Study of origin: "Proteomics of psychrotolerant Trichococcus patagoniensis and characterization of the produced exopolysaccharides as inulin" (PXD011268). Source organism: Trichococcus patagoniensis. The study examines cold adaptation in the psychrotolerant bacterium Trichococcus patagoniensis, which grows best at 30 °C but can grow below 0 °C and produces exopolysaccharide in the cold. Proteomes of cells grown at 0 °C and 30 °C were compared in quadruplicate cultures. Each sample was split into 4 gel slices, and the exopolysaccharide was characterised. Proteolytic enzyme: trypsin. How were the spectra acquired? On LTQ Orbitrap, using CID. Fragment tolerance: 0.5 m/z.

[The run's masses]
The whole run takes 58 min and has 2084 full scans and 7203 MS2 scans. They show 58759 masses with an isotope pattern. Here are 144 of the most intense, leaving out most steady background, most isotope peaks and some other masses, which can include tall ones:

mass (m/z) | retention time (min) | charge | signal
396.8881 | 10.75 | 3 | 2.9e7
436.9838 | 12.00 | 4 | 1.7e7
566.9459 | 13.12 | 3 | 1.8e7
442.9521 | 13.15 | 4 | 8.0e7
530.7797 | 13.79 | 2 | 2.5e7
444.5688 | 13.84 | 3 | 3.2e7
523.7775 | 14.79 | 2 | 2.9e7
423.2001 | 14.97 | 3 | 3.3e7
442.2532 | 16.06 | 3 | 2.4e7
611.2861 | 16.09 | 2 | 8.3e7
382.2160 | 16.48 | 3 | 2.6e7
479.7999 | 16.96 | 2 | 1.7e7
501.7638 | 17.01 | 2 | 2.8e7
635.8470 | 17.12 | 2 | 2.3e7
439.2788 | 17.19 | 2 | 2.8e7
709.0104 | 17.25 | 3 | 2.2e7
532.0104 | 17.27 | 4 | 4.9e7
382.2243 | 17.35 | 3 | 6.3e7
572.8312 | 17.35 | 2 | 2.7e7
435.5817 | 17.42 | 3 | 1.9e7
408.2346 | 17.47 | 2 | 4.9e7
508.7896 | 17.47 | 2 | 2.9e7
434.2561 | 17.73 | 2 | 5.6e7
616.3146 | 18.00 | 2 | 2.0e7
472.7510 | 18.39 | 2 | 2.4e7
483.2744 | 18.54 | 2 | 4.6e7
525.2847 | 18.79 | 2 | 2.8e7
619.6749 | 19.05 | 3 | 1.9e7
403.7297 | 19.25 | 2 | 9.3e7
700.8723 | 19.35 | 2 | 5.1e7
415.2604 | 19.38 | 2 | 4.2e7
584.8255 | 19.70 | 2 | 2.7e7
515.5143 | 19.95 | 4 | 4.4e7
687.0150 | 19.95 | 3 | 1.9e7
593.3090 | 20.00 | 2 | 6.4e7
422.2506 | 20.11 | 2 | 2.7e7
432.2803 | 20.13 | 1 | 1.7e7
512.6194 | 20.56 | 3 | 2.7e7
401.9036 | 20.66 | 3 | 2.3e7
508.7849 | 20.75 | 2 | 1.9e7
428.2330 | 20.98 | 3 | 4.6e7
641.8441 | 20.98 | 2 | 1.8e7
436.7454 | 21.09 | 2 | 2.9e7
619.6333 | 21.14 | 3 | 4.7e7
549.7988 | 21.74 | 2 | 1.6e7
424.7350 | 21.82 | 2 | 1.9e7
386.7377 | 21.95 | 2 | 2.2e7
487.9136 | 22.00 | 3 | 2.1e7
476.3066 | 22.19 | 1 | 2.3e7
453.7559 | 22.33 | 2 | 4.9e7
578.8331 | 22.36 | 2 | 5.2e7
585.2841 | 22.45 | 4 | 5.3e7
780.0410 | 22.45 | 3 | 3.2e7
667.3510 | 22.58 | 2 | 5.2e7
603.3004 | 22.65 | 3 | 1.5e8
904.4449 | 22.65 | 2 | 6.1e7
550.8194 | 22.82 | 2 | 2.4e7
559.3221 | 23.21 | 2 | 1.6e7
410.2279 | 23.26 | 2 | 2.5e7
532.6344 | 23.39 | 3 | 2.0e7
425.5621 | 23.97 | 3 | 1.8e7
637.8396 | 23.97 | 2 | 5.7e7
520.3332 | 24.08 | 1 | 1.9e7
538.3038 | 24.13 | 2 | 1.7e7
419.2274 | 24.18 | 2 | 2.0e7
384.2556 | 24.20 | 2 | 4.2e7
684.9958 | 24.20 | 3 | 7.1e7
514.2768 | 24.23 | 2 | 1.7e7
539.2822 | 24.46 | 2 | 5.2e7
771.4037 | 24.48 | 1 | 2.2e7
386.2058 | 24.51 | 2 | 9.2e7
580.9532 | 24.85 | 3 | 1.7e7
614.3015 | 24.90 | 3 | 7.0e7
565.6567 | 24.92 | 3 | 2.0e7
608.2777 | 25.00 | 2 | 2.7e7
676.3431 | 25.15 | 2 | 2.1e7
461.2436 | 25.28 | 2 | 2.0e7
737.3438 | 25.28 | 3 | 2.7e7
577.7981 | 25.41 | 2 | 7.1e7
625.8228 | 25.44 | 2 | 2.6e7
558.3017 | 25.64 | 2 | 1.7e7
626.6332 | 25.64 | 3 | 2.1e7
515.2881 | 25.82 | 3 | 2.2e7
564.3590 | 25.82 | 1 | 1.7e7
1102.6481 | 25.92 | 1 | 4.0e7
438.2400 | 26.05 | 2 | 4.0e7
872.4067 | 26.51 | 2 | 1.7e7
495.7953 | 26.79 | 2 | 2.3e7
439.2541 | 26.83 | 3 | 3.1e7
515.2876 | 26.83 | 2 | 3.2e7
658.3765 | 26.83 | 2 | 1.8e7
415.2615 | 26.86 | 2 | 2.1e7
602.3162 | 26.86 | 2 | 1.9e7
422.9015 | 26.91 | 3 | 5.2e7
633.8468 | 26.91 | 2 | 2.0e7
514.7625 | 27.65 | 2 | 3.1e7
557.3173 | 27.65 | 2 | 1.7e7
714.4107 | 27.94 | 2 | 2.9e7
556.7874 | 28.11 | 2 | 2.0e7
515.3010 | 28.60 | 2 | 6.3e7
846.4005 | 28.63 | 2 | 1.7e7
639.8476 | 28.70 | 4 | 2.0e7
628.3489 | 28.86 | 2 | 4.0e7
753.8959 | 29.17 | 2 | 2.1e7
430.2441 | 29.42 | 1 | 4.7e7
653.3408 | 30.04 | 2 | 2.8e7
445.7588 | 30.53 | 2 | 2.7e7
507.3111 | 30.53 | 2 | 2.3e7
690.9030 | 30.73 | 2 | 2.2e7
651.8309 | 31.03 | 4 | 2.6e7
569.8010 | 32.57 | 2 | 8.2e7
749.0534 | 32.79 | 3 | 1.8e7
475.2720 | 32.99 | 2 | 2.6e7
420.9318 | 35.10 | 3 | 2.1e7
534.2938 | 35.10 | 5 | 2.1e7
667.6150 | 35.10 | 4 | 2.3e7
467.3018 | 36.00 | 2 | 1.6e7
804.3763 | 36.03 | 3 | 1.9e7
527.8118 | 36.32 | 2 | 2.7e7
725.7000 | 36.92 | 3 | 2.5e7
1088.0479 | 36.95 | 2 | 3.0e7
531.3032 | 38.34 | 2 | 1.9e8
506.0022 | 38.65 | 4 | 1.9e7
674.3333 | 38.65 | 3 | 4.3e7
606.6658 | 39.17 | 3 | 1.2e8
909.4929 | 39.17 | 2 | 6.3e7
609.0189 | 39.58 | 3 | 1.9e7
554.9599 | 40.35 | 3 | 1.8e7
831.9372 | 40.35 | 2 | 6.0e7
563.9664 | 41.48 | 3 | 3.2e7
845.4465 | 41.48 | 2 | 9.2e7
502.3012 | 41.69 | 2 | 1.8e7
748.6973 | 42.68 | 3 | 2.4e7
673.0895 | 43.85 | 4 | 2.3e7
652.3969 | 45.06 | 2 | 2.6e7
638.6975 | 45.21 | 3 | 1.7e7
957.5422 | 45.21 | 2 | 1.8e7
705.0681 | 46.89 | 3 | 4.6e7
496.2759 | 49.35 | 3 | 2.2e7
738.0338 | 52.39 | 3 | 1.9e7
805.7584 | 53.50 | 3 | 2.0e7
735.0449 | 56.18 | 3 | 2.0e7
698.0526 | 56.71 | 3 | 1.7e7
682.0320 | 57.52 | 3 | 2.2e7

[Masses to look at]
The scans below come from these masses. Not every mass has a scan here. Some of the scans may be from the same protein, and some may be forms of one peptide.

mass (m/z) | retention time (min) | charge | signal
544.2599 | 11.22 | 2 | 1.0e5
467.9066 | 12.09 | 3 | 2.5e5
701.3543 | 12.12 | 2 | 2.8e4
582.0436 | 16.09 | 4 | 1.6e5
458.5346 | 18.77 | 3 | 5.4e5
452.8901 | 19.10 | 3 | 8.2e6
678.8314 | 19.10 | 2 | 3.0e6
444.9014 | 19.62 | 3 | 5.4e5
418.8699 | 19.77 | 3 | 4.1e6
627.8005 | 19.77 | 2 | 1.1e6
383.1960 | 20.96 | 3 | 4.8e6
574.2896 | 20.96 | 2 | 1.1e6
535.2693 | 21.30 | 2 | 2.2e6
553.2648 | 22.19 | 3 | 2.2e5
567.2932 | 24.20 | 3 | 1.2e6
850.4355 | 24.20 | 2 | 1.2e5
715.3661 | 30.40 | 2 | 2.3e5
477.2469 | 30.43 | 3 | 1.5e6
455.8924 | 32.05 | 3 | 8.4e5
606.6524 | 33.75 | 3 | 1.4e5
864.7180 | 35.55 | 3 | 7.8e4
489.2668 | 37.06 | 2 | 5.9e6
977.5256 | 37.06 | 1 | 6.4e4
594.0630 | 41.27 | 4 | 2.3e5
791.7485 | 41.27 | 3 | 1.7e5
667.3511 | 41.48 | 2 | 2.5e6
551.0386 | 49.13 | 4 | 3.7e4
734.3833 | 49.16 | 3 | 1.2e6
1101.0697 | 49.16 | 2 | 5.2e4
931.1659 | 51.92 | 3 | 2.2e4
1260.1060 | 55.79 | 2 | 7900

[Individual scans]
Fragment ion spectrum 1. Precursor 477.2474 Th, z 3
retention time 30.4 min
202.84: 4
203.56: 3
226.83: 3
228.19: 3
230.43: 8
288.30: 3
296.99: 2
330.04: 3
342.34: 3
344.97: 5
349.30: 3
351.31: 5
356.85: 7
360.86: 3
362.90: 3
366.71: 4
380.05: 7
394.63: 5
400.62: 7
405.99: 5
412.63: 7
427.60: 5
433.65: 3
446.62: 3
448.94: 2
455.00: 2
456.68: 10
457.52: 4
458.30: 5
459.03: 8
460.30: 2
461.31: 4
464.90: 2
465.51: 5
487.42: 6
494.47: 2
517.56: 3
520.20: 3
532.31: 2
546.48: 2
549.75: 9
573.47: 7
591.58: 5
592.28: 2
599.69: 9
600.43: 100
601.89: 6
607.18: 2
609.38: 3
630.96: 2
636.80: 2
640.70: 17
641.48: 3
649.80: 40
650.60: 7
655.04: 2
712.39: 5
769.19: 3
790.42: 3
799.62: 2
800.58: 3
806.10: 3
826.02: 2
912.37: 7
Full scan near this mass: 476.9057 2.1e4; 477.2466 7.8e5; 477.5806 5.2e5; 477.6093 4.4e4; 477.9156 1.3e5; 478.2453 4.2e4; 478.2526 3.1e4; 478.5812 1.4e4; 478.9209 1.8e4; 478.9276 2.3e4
Identified fragments:
288.30 → y2
712.39 → y6
356.85 → y6 2+
912.37 → y8
456.68 → y8 2+
549.75 → y9 2+
600.43 → y10 2+
649.80 → y11 2+
640.70 → y11-H2O 2+
Rank 1: MVTWISGTEHIR
Assignment confidence: near certain
Runners-up: -
Protein: Asparagine--tRNA ligase (asnS, A0A2T5ILL7)

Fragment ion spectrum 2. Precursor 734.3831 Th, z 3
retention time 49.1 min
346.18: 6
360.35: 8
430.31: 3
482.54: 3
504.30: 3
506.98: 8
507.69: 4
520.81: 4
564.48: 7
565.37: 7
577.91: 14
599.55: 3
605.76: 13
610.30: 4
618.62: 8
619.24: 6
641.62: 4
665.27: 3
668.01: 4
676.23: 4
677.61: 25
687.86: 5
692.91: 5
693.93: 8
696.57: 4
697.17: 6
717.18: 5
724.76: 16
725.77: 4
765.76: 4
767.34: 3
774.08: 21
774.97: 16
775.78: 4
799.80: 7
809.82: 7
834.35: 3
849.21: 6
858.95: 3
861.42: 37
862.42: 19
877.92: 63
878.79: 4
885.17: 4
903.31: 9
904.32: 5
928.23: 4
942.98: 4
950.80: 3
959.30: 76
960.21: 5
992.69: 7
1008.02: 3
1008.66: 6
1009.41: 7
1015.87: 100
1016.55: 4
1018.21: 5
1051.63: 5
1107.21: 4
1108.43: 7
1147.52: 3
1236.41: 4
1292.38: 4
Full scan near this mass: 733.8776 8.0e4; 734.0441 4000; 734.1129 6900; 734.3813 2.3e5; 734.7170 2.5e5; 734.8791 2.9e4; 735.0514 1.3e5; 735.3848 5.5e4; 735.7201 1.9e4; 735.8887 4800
Identified fragments:
877.92 → y15 2+
959.30 → y16 2+
1015.87 → y17 2+
1051.63 → y18 2+
504.30 → b5
992.69 → b17 2+
Rank 1: VALYGVDFLMQDKLNEFAK
Assignment confidence: near certain
Runners-up: -
Protein: Formate acetyltransferase (C8U37_10827, A0A2T5IKY9)

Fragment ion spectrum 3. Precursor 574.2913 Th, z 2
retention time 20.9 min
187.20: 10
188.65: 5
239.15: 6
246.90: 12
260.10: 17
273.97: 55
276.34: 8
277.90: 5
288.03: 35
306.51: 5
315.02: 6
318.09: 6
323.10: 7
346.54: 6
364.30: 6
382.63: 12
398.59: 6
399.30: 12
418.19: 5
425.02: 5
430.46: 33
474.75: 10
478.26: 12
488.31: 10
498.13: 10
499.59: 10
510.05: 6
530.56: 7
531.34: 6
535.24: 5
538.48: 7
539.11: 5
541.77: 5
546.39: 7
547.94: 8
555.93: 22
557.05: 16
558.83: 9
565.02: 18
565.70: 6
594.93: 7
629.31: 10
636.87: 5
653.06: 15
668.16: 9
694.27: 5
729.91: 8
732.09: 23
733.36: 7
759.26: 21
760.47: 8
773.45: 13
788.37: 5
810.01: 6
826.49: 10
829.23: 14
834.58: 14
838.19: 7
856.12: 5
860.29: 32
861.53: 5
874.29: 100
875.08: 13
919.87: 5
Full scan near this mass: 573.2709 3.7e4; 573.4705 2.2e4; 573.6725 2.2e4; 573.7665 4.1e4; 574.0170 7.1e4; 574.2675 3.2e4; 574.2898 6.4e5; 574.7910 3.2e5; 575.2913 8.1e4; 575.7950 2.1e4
Identified fragments:
273.97 → y2
488.31 → y4
732.09 → y6
860.29 → y7
430.46 → y7 2+
288.03 → b2
759.26 → b6
874.29 → b7
399.30 → b3-NH3
260.10 → a2
565.02 → p-H2O 2+
Rank 1: TWKDEVDVR
Assignment confidence: near certain
Runners-up: -
Protein: Formate acetyltransferase (C8U37_10827, A0A2T5IKY9)

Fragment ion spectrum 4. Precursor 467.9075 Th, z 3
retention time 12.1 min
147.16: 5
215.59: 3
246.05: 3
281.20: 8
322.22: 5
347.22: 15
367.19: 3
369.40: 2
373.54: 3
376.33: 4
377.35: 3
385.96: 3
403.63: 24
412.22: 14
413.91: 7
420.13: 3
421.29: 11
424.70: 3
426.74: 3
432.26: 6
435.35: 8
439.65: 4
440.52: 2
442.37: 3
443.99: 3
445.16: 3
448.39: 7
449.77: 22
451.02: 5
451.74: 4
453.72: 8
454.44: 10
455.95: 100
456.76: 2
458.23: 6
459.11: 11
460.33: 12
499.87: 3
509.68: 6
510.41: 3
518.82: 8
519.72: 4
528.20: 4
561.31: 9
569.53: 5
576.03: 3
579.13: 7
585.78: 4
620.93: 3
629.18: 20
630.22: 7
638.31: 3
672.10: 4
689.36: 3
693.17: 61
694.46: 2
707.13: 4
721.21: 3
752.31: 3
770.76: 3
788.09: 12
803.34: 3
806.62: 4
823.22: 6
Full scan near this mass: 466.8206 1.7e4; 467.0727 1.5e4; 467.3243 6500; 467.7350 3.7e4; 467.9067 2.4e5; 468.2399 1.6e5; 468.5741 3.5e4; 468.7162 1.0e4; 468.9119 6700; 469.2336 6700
Identified fragments:
246.05 → y2
347.22 → y3
460.33 → y4
561.31 → y5
421.29 → b8 2+
412.22 → b8-H2O 2+ or a4
Rank 1: EGRPSENATLTAR
Assignment confidence: near certain
Runners-up: -
Protein: Polyribonucleotide nucleotidyltransferase (pnp, A0A2T5IRH4)

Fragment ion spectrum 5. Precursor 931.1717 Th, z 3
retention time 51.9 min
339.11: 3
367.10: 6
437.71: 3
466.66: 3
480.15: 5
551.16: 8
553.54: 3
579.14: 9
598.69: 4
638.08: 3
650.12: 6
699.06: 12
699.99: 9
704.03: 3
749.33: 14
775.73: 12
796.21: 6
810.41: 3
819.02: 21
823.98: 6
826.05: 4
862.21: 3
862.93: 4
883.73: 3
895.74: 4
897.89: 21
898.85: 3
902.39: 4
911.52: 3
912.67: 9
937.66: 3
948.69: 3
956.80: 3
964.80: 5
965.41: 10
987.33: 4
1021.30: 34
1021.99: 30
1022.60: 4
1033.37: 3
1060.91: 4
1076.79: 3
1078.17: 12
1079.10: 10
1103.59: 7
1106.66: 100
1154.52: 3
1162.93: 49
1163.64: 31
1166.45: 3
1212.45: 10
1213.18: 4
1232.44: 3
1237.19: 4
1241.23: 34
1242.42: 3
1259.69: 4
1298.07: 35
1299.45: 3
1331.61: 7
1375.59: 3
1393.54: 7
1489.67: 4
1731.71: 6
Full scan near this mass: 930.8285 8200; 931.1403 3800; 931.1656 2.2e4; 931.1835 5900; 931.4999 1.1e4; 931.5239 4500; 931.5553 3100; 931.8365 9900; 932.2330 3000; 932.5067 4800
Identified fragments:
796.21 → y7
1393.54 → y13
819.02 → y15 2+
964.80 → y17 2+
1021.30 → y18 2+
1078.17 → y19 2+
1106.66 → y20 2+
1162.93 → y21 2+
1212.45 → y22 2+
1241.23 → y23 2+
1298.07 → y24 2+
897.89 → y25 3+
367.10 → b4
579.14 → b6
749.33 → b8
1154.52 → b11
699.06 → b13 2+
1033.37 → b20 2+
1103.59 → b22-H2O 2+
339.11 → a4
551.16 → a6
775.73 → y14 2+ or y21 3+
Rank 1: VPLGVIGIIYESRPNVTADASALC[Carbamidomethyl]FK at M+1
Assignment confidence: near certain
Runners-up: -
Protein: Gamma-glutamyl phosphate reductase (proA, A0A2T5IFT1)

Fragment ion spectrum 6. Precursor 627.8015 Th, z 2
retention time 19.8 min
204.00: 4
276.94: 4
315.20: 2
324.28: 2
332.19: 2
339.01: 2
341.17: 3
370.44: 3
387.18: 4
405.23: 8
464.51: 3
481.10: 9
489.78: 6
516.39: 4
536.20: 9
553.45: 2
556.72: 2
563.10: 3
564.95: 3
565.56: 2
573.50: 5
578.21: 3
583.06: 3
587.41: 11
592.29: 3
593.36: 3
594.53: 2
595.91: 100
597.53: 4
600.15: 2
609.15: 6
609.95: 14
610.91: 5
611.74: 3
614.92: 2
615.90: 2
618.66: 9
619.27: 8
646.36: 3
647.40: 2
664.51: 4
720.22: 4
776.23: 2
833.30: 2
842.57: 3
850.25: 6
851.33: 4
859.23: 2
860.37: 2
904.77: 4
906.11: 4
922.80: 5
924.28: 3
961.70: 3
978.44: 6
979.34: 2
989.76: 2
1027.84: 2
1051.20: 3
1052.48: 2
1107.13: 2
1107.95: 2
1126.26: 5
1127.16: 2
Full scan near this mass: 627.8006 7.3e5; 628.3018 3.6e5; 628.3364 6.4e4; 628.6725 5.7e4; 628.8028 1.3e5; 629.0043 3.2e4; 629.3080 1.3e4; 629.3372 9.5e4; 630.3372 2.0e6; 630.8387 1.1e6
Identified fragments:
204.00 → y2
332.19 → y3
536.20 → y5
978.44 → y8
489.78 → y8 2+
276.94 → b2
405.23 → b3
776.23 → b6
833.30 → y7-NH3
563.10 → a4
618.66 → p-H2O 2+
979.34 → y8 isotope
Rank 1: M[Oxidation]EQWQGFKGK
Assignment confidence: near certain
Runners-up: -
Protein: Formate acetyltransferase (C8U37_10827, A0A2T5IKY9)

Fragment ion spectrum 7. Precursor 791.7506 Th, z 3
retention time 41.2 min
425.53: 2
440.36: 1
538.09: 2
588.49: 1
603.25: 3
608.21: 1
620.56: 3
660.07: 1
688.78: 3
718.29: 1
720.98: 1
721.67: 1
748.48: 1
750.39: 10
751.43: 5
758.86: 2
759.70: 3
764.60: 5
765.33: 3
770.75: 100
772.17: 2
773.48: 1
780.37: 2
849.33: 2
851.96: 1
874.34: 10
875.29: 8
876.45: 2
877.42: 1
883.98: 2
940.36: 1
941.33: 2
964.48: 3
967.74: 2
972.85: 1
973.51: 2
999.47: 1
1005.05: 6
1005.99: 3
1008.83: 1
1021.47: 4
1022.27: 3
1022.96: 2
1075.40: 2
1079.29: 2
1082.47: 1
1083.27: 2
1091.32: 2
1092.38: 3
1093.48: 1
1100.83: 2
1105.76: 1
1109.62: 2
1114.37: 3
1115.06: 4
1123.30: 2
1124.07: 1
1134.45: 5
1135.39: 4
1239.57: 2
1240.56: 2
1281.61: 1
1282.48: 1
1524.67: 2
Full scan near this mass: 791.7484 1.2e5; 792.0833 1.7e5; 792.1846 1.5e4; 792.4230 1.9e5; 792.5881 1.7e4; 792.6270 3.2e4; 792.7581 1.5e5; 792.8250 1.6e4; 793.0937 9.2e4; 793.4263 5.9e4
Identified fragments:
964.48 → y8
1092.38 → y9
620.56 → y10 2+
750.39 → y12 2+
603.25 → b5
874.34 → b8
1021.47 → b9
1134.45 → b10
1524.67 → b13
1005.05 → b17 2+
1075.40 → y9-NH3
1093.48 → y9 isotope
1135.39 → b10 isotope
Rank 1: RVALYGVDFLM[Oxidation]QDKLNEFAK
Assignment confidence: near certain
Runners-up: -
Protein: Formate acetyltransferase (C8U37_10827, A0A2T5IKY9)

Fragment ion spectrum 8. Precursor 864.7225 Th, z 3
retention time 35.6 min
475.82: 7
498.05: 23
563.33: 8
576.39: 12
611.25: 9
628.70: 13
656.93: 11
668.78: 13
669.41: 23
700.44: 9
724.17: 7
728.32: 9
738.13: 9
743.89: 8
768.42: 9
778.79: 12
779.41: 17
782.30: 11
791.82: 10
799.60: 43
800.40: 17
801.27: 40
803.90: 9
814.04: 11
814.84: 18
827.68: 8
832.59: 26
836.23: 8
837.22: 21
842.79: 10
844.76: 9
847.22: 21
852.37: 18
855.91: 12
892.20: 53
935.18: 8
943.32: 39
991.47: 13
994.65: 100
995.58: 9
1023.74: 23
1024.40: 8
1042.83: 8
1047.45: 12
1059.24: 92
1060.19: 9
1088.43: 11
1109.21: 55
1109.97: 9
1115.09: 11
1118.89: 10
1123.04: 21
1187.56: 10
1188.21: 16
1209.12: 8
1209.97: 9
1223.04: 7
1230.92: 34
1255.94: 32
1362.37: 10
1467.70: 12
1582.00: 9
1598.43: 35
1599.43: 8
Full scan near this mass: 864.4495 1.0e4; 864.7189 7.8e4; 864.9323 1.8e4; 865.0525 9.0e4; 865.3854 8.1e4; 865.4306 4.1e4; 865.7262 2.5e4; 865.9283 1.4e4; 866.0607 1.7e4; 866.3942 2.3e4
Identified fragments:
669.41 → y5
768.42 → y6
994.65 → y8
1109.21 → y9
668.78 → y11 2+
778.79 → y13 2+
814.84 → y14 2+
943.32 → y16 2+
1023.74 → y17 2+
1059.24 → y18 2+
1123.04 → y19 2+
1187.56 → y20 2+
1230.92 → y21 2+
836.23 → b7
628.70 → b11 2+
1598.43 → b14
799.60 → b14 2+
1209.97 → b21 2+
995.58 → y8 isotope
1599.43 → b14 isotope
Rank 1: MSEQAC[Carbamidomethyl]EEAGYKVDPEVSM[Oxidation]IFR
Assignment confidence: near certain
Runners-up: -
Protein: Formate acetyltransferase (C8U37_10827, A0A2T5IKY9)

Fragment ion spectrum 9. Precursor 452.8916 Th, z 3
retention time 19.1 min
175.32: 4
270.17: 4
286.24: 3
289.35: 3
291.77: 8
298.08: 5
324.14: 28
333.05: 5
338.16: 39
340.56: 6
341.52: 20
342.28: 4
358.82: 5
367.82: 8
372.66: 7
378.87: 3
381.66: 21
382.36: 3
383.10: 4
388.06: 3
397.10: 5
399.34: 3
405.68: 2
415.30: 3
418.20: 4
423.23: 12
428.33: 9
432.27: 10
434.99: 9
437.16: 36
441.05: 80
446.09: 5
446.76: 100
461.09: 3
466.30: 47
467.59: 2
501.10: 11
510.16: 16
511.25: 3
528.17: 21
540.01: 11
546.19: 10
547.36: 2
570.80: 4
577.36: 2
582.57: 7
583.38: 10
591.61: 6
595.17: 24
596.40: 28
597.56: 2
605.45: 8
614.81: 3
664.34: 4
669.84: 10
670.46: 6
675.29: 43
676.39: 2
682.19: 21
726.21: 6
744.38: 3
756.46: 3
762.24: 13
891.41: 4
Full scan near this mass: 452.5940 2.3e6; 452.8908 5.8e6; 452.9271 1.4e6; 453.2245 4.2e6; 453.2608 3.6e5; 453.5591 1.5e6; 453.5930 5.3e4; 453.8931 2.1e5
Identified fragments:
466.30 → y3
595.17 → y4
298.08 → y4 2+
682.19 → y5
341.52 → y5 2+
270.17 → b2
528.17 → b4
675.29 → b5
762.24 → b6
381.66 → b6 2+
891.41 → b7
446.09 → b7 2+
437.16 → b7-H2O 2+
501.10 → b8-H2O 2+
338.16 → y2 or b5 2+
510.16 → b8 2+ or b4-H2O
676.39 → b5 isotope
Rank 1: LREEFSEQYR
Assignment confidence: near certain
Runners-up: -
Protein: Formate acetyltransferase (C8U37_10827, A0A2T5IKY9)

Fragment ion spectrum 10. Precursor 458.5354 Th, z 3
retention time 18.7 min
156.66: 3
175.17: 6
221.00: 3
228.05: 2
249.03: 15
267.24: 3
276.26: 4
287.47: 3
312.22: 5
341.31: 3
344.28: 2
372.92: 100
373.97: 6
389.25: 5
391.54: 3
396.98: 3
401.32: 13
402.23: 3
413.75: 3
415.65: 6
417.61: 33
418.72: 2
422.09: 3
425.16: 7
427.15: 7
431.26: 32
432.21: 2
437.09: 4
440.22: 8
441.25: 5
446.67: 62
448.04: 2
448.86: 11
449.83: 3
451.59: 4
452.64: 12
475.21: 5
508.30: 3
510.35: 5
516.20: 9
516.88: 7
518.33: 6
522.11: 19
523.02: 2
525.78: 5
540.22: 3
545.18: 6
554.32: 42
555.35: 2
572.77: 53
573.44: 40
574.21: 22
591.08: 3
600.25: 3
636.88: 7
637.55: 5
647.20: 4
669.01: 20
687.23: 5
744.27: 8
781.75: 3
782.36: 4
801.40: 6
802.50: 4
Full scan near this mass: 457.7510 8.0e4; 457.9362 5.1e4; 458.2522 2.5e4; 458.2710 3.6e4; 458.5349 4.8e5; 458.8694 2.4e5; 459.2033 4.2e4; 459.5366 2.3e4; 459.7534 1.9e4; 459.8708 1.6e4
Identified fragments:
175.17 → y1
312.22 → y2
427.15 → y3
417.61 → y6 2+
554.32 → y9 2+
267.24 → b2
425.16 → b4
540.22 → b5
249.03 → b2-H2O
522.11 → b5-H2O
452.64 → p-H2O 3+
523.02 → b5-H2O isotope
Rank 1: EHGTDFLM[Oxidation]DHR
Assignment confidence: near certain
Runners-up: -
Protein: Asparagine--tRNA ligase (asnS, A0A2T5ILL7)

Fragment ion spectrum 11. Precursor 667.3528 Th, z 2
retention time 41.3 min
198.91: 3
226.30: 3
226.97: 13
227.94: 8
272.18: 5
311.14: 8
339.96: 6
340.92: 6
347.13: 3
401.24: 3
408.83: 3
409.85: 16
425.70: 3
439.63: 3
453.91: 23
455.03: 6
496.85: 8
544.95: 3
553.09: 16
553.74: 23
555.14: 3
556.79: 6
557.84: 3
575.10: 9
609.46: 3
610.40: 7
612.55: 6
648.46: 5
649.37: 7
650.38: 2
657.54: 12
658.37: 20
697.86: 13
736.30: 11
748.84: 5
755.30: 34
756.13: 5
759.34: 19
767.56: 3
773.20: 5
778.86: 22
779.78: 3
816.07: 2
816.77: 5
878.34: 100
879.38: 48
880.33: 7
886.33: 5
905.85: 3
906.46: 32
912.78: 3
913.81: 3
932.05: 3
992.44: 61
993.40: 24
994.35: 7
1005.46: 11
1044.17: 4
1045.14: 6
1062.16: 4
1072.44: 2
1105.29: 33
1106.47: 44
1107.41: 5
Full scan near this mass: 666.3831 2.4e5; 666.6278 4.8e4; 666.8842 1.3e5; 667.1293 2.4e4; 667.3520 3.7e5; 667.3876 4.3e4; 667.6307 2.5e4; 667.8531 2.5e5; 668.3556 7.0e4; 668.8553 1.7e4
Identified fragments:
272.18 → y2
773.20 → y6
886.33 → y7
1106.47 → y9
553.74 → y9 2+
1107.41 → y9 isotope
Rank 1: LNGYLDC[Carbamidomethyl]LIPR
Assignment confidence: likely
Runners-up: NLTVFPENMLR (long shot)
Different peptides fit this precursor.
Protein: Gamma-glutamyl phosphate reductase (proA, A0A2T5IFT1), if the peptide is right

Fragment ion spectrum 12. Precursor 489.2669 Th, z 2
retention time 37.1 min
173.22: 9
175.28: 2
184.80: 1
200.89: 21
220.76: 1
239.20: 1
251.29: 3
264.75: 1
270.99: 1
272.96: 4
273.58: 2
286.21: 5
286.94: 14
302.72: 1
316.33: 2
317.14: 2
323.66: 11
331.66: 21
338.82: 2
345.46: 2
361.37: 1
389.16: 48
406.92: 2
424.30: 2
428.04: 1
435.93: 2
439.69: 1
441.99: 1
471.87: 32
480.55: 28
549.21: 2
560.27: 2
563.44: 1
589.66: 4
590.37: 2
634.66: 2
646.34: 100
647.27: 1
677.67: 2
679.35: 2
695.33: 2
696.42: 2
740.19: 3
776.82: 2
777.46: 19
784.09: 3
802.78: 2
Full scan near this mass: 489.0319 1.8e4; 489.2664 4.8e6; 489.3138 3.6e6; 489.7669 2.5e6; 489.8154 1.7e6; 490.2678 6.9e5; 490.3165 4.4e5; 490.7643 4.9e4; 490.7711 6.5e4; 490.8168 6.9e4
Identified fragments:
175.28 → y1
646.34 → y6
323.66 → y6 2+
777.46 → y7
389.16 → y7 2+
200.89 → b2
173.22 → a2
480.55 → p-H2O 2+
647.27 → y6 isotope
Rank 1: SLMPFGGIR
Assignment confidence: near certain
Runners-up: -
Protein: Formate acetyltransferase (C8U37_10827, A0A2T5IKY9)

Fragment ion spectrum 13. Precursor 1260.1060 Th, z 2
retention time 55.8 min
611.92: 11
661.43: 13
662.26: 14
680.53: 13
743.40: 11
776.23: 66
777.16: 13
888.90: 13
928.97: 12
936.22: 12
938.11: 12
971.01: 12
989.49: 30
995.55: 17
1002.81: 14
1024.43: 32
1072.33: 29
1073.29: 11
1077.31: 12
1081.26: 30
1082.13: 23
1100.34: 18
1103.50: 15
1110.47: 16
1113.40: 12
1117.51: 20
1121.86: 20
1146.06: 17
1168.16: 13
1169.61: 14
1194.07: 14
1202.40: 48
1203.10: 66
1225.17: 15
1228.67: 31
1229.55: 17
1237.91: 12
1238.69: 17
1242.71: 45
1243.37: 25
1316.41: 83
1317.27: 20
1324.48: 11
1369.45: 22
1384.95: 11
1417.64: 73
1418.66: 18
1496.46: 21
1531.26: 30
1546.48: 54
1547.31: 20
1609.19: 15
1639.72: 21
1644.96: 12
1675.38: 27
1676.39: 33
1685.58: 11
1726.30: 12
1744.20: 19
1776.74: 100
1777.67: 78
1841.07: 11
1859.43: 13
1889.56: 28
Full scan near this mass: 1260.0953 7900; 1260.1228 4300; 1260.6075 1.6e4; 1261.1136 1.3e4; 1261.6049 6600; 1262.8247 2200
Identified fragments:
776.23 → y6
1117.51 → y9
1316.41 → y11
1417.64 → y12
1546.48 → y13
1675.38 → y14
1776.74 → y15
888.90 → y15 2+
1889.56 → y16
1024.43 → y18 2+
1081.26 → y19 2+
1146.06 → y20 2+
1202.40 → y21 2+
1203.10 → b11
1531.26 → b14
1100.34 → y9-NH3
611.92 → b6-H2O
777.16 → y6 isotope
1317.27 → y11 isotope
1418.66 → y12 isotope
1547.31 → y13 isotope
1676.39 → y14 isotope
1777.67 → y15 isotope
Rank 1: DLENGTLTEETAQEIVDHFVMK
Assignment confidence: near certain
Runners-up: -
Protein: Formate acetyltransferase (C8U37_10827, A0A2T5IKY9)

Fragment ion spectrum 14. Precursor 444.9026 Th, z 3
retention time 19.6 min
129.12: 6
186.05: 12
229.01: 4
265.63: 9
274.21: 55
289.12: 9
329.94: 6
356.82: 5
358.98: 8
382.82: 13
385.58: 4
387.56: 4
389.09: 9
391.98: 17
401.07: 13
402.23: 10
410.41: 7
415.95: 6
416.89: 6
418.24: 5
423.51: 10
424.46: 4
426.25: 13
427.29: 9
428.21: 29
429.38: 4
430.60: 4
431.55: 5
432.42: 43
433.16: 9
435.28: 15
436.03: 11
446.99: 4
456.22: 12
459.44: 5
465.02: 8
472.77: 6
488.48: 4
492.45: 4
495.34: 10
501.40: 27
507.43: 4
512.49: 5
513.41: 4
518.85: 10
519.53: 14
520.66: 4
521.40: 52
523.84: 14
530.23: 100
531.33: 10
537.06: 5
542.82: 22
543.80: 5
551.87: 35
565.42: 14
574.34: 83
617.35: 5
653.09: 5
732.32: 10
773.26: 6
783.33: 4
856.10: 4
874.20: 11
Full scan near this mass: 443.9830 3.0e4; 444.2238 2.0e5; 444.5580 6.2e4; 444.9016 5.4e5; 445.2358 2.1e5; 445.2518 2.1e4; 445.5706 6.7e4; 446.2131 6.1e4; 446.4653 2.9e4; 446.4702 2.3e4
Relative to scan 3, this peptide measures about 185.12 Da heavier. The peaks in common include scan 3's y2, y4 and y6.
Identified fragments:
274.21 → y2
389.09 → y3
488.48 → y4
617.35 → y5
732.32 → y6
523.84 → y8 2+
574.34 → y9 2+
426.25 → y10 3+
186.05 → b2
358.98 → b6 2+
423.51 → b7 2+
472.77 → b8 2+
530.23 → b9 2+
565.42 → y9-H2O 2+
456.22 → b4-NH3
521.40 → b9-H2O 2+
Rank 1: GKTWKDEVDVR
Assignment confidence: near certain
Runners-up: -
Protein: Formate acetyltransferase (C8U37_10827, A0A2T5IKY9)

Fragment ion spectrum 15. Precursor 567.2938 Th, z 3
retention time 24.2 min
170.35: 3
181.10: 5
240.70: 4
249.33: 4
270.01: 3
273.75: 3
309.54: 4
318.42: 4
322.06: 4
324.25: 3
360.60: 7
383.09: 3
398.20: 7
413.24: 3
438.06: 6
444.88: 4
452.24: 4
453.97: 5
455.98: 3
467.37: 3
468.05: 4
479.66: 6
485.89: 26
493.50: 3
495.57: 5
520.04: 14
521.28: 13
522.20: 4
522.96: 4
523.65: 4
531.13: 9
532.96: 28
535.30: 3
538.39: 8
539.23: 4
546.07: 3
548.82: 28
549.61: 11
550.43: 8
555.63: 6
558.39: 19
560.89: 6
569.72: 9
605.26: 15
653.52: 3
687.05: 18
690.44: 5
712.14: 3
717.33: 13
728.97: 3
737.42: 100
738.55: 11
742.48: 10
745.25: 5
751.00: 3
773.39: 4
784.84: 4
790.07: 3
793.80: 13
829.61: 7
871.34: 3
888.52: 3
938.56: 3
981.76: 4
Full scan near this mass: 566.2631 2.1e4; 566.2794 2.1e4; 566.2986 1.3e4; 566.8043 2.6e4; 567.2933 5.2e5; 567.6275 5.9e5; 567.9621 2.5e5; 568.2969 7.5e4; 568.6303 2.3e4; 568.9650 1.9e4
Identified fragments:
938.56 → y8
569.72 → y10 2+
605.26 → y11 2+
687.05 → y12 2+
737.42 → y13 2+
793.80 → y14 2+
520.04 → y9 2+ or b10 2+
Rank 1: ILTYAVTGGYDEKNR
Assignment confidence: near certain
Runners-up: -
Protein: Formate acetyltransferase (C8U37_10680, A0A2T5IM95)

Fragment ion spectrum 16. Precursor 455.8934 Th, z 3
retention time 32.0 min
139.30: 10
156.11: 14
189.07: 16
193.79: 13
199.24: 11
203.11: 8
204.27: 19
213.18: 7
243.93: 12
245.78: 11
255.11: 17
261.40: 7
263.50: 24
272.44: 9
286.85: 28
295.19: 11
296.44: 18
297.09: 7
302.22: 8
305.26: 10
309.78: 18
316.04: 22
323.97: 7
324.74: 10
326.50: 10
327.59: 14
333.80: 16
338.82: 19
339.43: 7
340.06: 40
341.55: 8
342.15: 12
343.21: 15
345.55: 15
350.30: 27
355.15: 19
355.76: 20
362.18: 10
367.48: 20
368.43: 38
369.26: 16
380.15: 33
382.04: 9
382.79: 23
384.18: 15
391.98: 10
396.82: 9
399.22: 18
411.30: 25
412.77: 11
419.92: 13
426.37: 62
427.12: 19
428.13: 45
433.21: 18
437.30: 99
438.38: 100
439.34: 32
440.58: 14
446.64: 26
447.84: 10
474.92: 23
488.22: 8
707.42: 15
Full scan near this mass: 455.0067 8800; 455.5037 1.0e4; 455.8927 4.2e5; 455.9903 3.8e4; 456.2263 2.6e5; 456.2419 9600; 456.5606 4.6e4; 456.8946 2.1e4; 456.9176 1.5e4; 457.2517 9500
Identified fragments: no assignments
Rank 1: DGAHYFQGIVMK
Assignment confidence: likely
Runners-up: -
Protein: Asparagine--tRNA ligase (asnS, A0A2T5ILL7), if the peptide is right

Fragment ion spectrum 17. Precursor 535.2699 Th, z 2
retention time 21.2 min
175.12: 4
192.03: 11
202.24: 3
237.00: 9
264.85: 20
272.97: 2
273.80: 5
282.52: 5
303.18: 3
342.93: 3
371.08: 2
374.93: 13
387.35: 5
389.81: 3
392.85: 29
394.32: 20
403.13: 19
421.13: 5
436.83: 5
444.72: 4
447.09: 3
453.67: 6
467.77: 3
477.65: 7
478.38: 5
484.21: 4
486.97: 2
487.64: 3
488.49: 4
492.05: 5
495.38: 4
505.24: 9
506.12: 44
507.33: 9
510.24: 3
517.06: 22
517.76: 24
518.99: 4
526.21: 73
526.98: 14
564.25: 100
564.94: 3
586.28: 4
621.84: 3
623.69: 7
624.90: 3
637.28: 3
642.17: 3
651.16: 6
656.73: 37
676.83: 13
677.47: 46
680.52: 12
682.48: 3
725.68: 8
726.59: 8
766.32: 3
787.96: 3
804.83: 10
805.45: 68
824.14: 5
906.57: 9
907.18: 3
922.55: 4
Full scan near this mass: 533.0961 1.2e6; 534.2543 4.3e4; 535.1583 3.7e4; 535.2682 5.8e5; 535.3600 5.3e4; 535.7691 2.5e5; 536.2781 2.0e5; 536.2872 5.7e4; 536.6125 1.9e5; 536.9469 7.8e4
Identified fragments:
175.12 → y1
564.25 → y4
677.47 → y5
805.45 → y6
403.13 → y6 2+
906.57 → y7
264.85 → b2
506.12 → b4
766.32 → b6
394.32 → y6-H2O 2+
586.28 → b5-NH3
237.00 → a2
526.21 → p-H2O 2+
Rank 1: YTQLPYER
Assignment confidence: near certain
Runners-up: -
Protein: Asparagine--tRNA ligase (asnS, A0A2T5ILL7)

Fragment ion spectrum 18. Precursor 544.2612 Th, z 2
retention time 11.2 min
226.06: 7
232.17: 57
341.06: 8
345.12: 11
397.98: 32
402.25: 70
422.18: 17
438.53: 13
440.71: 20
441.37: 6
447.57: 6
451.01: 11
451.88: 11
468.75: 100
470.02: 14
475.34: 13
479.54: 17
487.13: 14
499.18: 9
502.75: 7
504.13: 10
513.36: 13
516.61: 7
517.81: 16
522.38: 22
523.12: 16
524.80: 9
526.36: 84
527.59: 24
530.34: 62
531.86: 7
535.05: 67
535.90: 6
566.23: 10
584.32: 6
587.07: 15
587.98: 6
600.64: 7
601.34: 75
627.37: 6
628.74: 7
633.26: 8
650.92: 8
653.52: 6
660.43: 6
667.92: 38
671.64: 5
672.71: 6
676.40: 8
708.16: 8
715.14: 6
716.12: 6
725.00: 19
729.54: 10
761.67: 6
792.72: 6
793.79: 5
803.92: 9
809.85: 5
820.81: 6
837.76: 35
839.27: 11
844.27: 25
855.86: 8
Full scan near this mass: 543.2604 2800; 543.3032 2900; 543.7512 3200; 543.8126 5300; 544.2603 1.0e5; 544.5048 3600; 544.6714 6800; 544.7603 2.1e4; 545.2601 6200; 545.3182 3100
Identified fragments:
232.17 → y2
345.12 → y3
402.25 → y4
530.34 → y5
601.34 → y6
729.54 → y8
422.18 → y9 2+
487.13 → b5
584.32 → y6-NH3
341.06 → b3-H2O
839.27 → b9-NH3
535.05 → p-H2O 2+
Rank 1: EDNGAAQGLGR
Assignment confidence: near certain
Runners-up: -
Protein: Formate acetyltransferase (C8U37_10680, A0A2T5IM95)

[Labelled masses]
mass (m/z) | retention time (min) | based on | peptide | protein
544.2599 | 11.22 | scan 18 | EDNGAAQGLGR | Formate acetyltransferase (A0A2T5IM95)
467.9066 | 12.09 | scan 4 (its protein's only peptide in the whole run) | EGRPSENATLTAR | pnp (rests on one peptide)
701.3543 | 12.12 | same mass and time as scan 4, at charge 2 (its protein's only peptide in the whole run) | EGRPSENATLTAR | pnp (rests on one peptide)
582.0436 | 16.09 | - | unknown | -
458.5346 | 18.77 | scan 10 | EHGTDFLM[Oxidation]DHR | asnS
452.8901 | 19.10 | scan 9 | LREEFSEQYR | Formate acetyltransferase (A0A2T5IKY9)
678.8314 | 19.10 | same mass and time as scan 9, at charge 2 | LREEFSEQYR | Formate acetyltransferase (A0A2T5IKY9)
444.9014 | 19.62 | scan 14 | GKTWKDEVDVR | Formate acetyltransferase (A0A2T5IKY9)
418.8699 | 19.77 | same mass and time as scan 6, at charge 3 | M[Oxidation]EQWQGFKGK | Formate acetyltransferase (A0A2T5IKY9)
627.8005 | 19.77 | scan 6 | M[Oxidation]EQWQGFKGK | Formate acetyltransferase (A0A2T5IKY9)
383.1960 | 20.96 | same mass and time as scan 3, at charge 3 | TWKDEVDVR | Formate acetyltransferase (A0A2T5IKY9)
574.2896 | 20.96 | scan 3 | TWKDEVDVR | Formate acetyltransferase (A0A2T5IKY9)
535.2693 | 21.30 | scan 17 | YTQLPYER | asnS
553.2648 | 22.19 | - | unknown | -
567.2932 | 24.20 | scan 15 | ILTYAVTGGYDEKNR | Formate acetyltransferase (A0A2T5IM95)
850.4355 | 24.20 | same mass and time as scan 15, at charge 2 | ILTYAVTGGYDEKNR | Formate acetyltransferase (A0A2T5IM95)
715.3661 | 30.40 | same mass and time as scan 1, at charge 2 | MVTWISGTEHIR | asnS
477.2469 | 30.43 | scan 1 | MVTWISGTEHIR | asnS
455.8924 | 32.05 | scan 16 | DGAHYFQGIVMK (uncertain) | asnS, if the peptide is right
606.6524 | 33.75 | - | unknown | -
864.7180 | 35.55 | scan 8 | MSEQAC[Carbamidomethyl]EEAGYKVDPEVSM[Oxidation]IFR | Formate acetyltransferase (A0A2T5IKY9)
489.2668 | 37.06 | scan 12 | SLMPFGGIR | Formate acetyltransferase (A0A2T5IKY9)
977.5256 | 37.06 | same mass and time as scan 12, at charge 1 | SLMPFGGIR | Formate acetyltransferase (A0A2T5IKY9)
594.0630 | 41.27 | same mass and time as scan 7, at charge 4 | RVALYGVDFLM[Oxidation]QDKLNEFAK | Formate acetyltransferase (A0A2T5IKY9)
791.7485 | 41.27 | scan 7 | RVALYGVDFLM[Oxidation]QDKLNEFAK | Formate acetyltransferase (A0A2T5IKY9)
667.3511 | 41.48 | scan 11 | LNGYLDC[Carbamidomethyl]LIPR (uncertain) | proA, if the peptide is right
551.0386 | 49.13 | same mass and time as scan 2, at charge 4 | VALYGVDFLMQDKLNEFAK | Formate acetyltransferase (A0A2T5IKY9)
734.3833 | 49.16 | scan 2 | VALYGVDFLMQDKLNEFAK | Formate acetyltransferase (A0A2T5IKY9)
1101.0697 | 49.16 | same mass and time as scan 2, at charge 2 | VALYGVDFLMQDKLNEFAK | Formate acetyltransferase (A0A2T5IKY9)
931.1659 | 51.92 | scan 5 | VPLGVIGIIYESRPNVTADASALC[Carbamidomethyl]FK at M+1 | proA
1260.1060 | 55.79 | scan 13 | DLENGTLTEETAQEIVDHFVMK | Formate acetyltransferase (A0A2T5IKY9)

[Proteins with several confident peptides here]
- Scans 1, 10 and 17: 3 peptides of Asparagine--tRNA ligase (asnS, A0A2T5ILL7). These scans cover residues 103-113, 266-273 and 402-413 of its 427 residues. Scan 16 may belong here too.
- Scans 2, 3, 6, 7, 8, 9, 12, 13 and 14: 9 peptides of Formate acetyltransferase (C8U37_10827, A0A2T5IKY9). These scans cover residues 1-19, 101-131, 176-195, 208-217 and 279-300 of its 742 residues.
- Scans 15 and 18: 2 peptides of Formate acetyltransferase (C8U37_10680, A0A2T5IM95). These scans cover residues 258-268 and 433-447 of its 756 residues.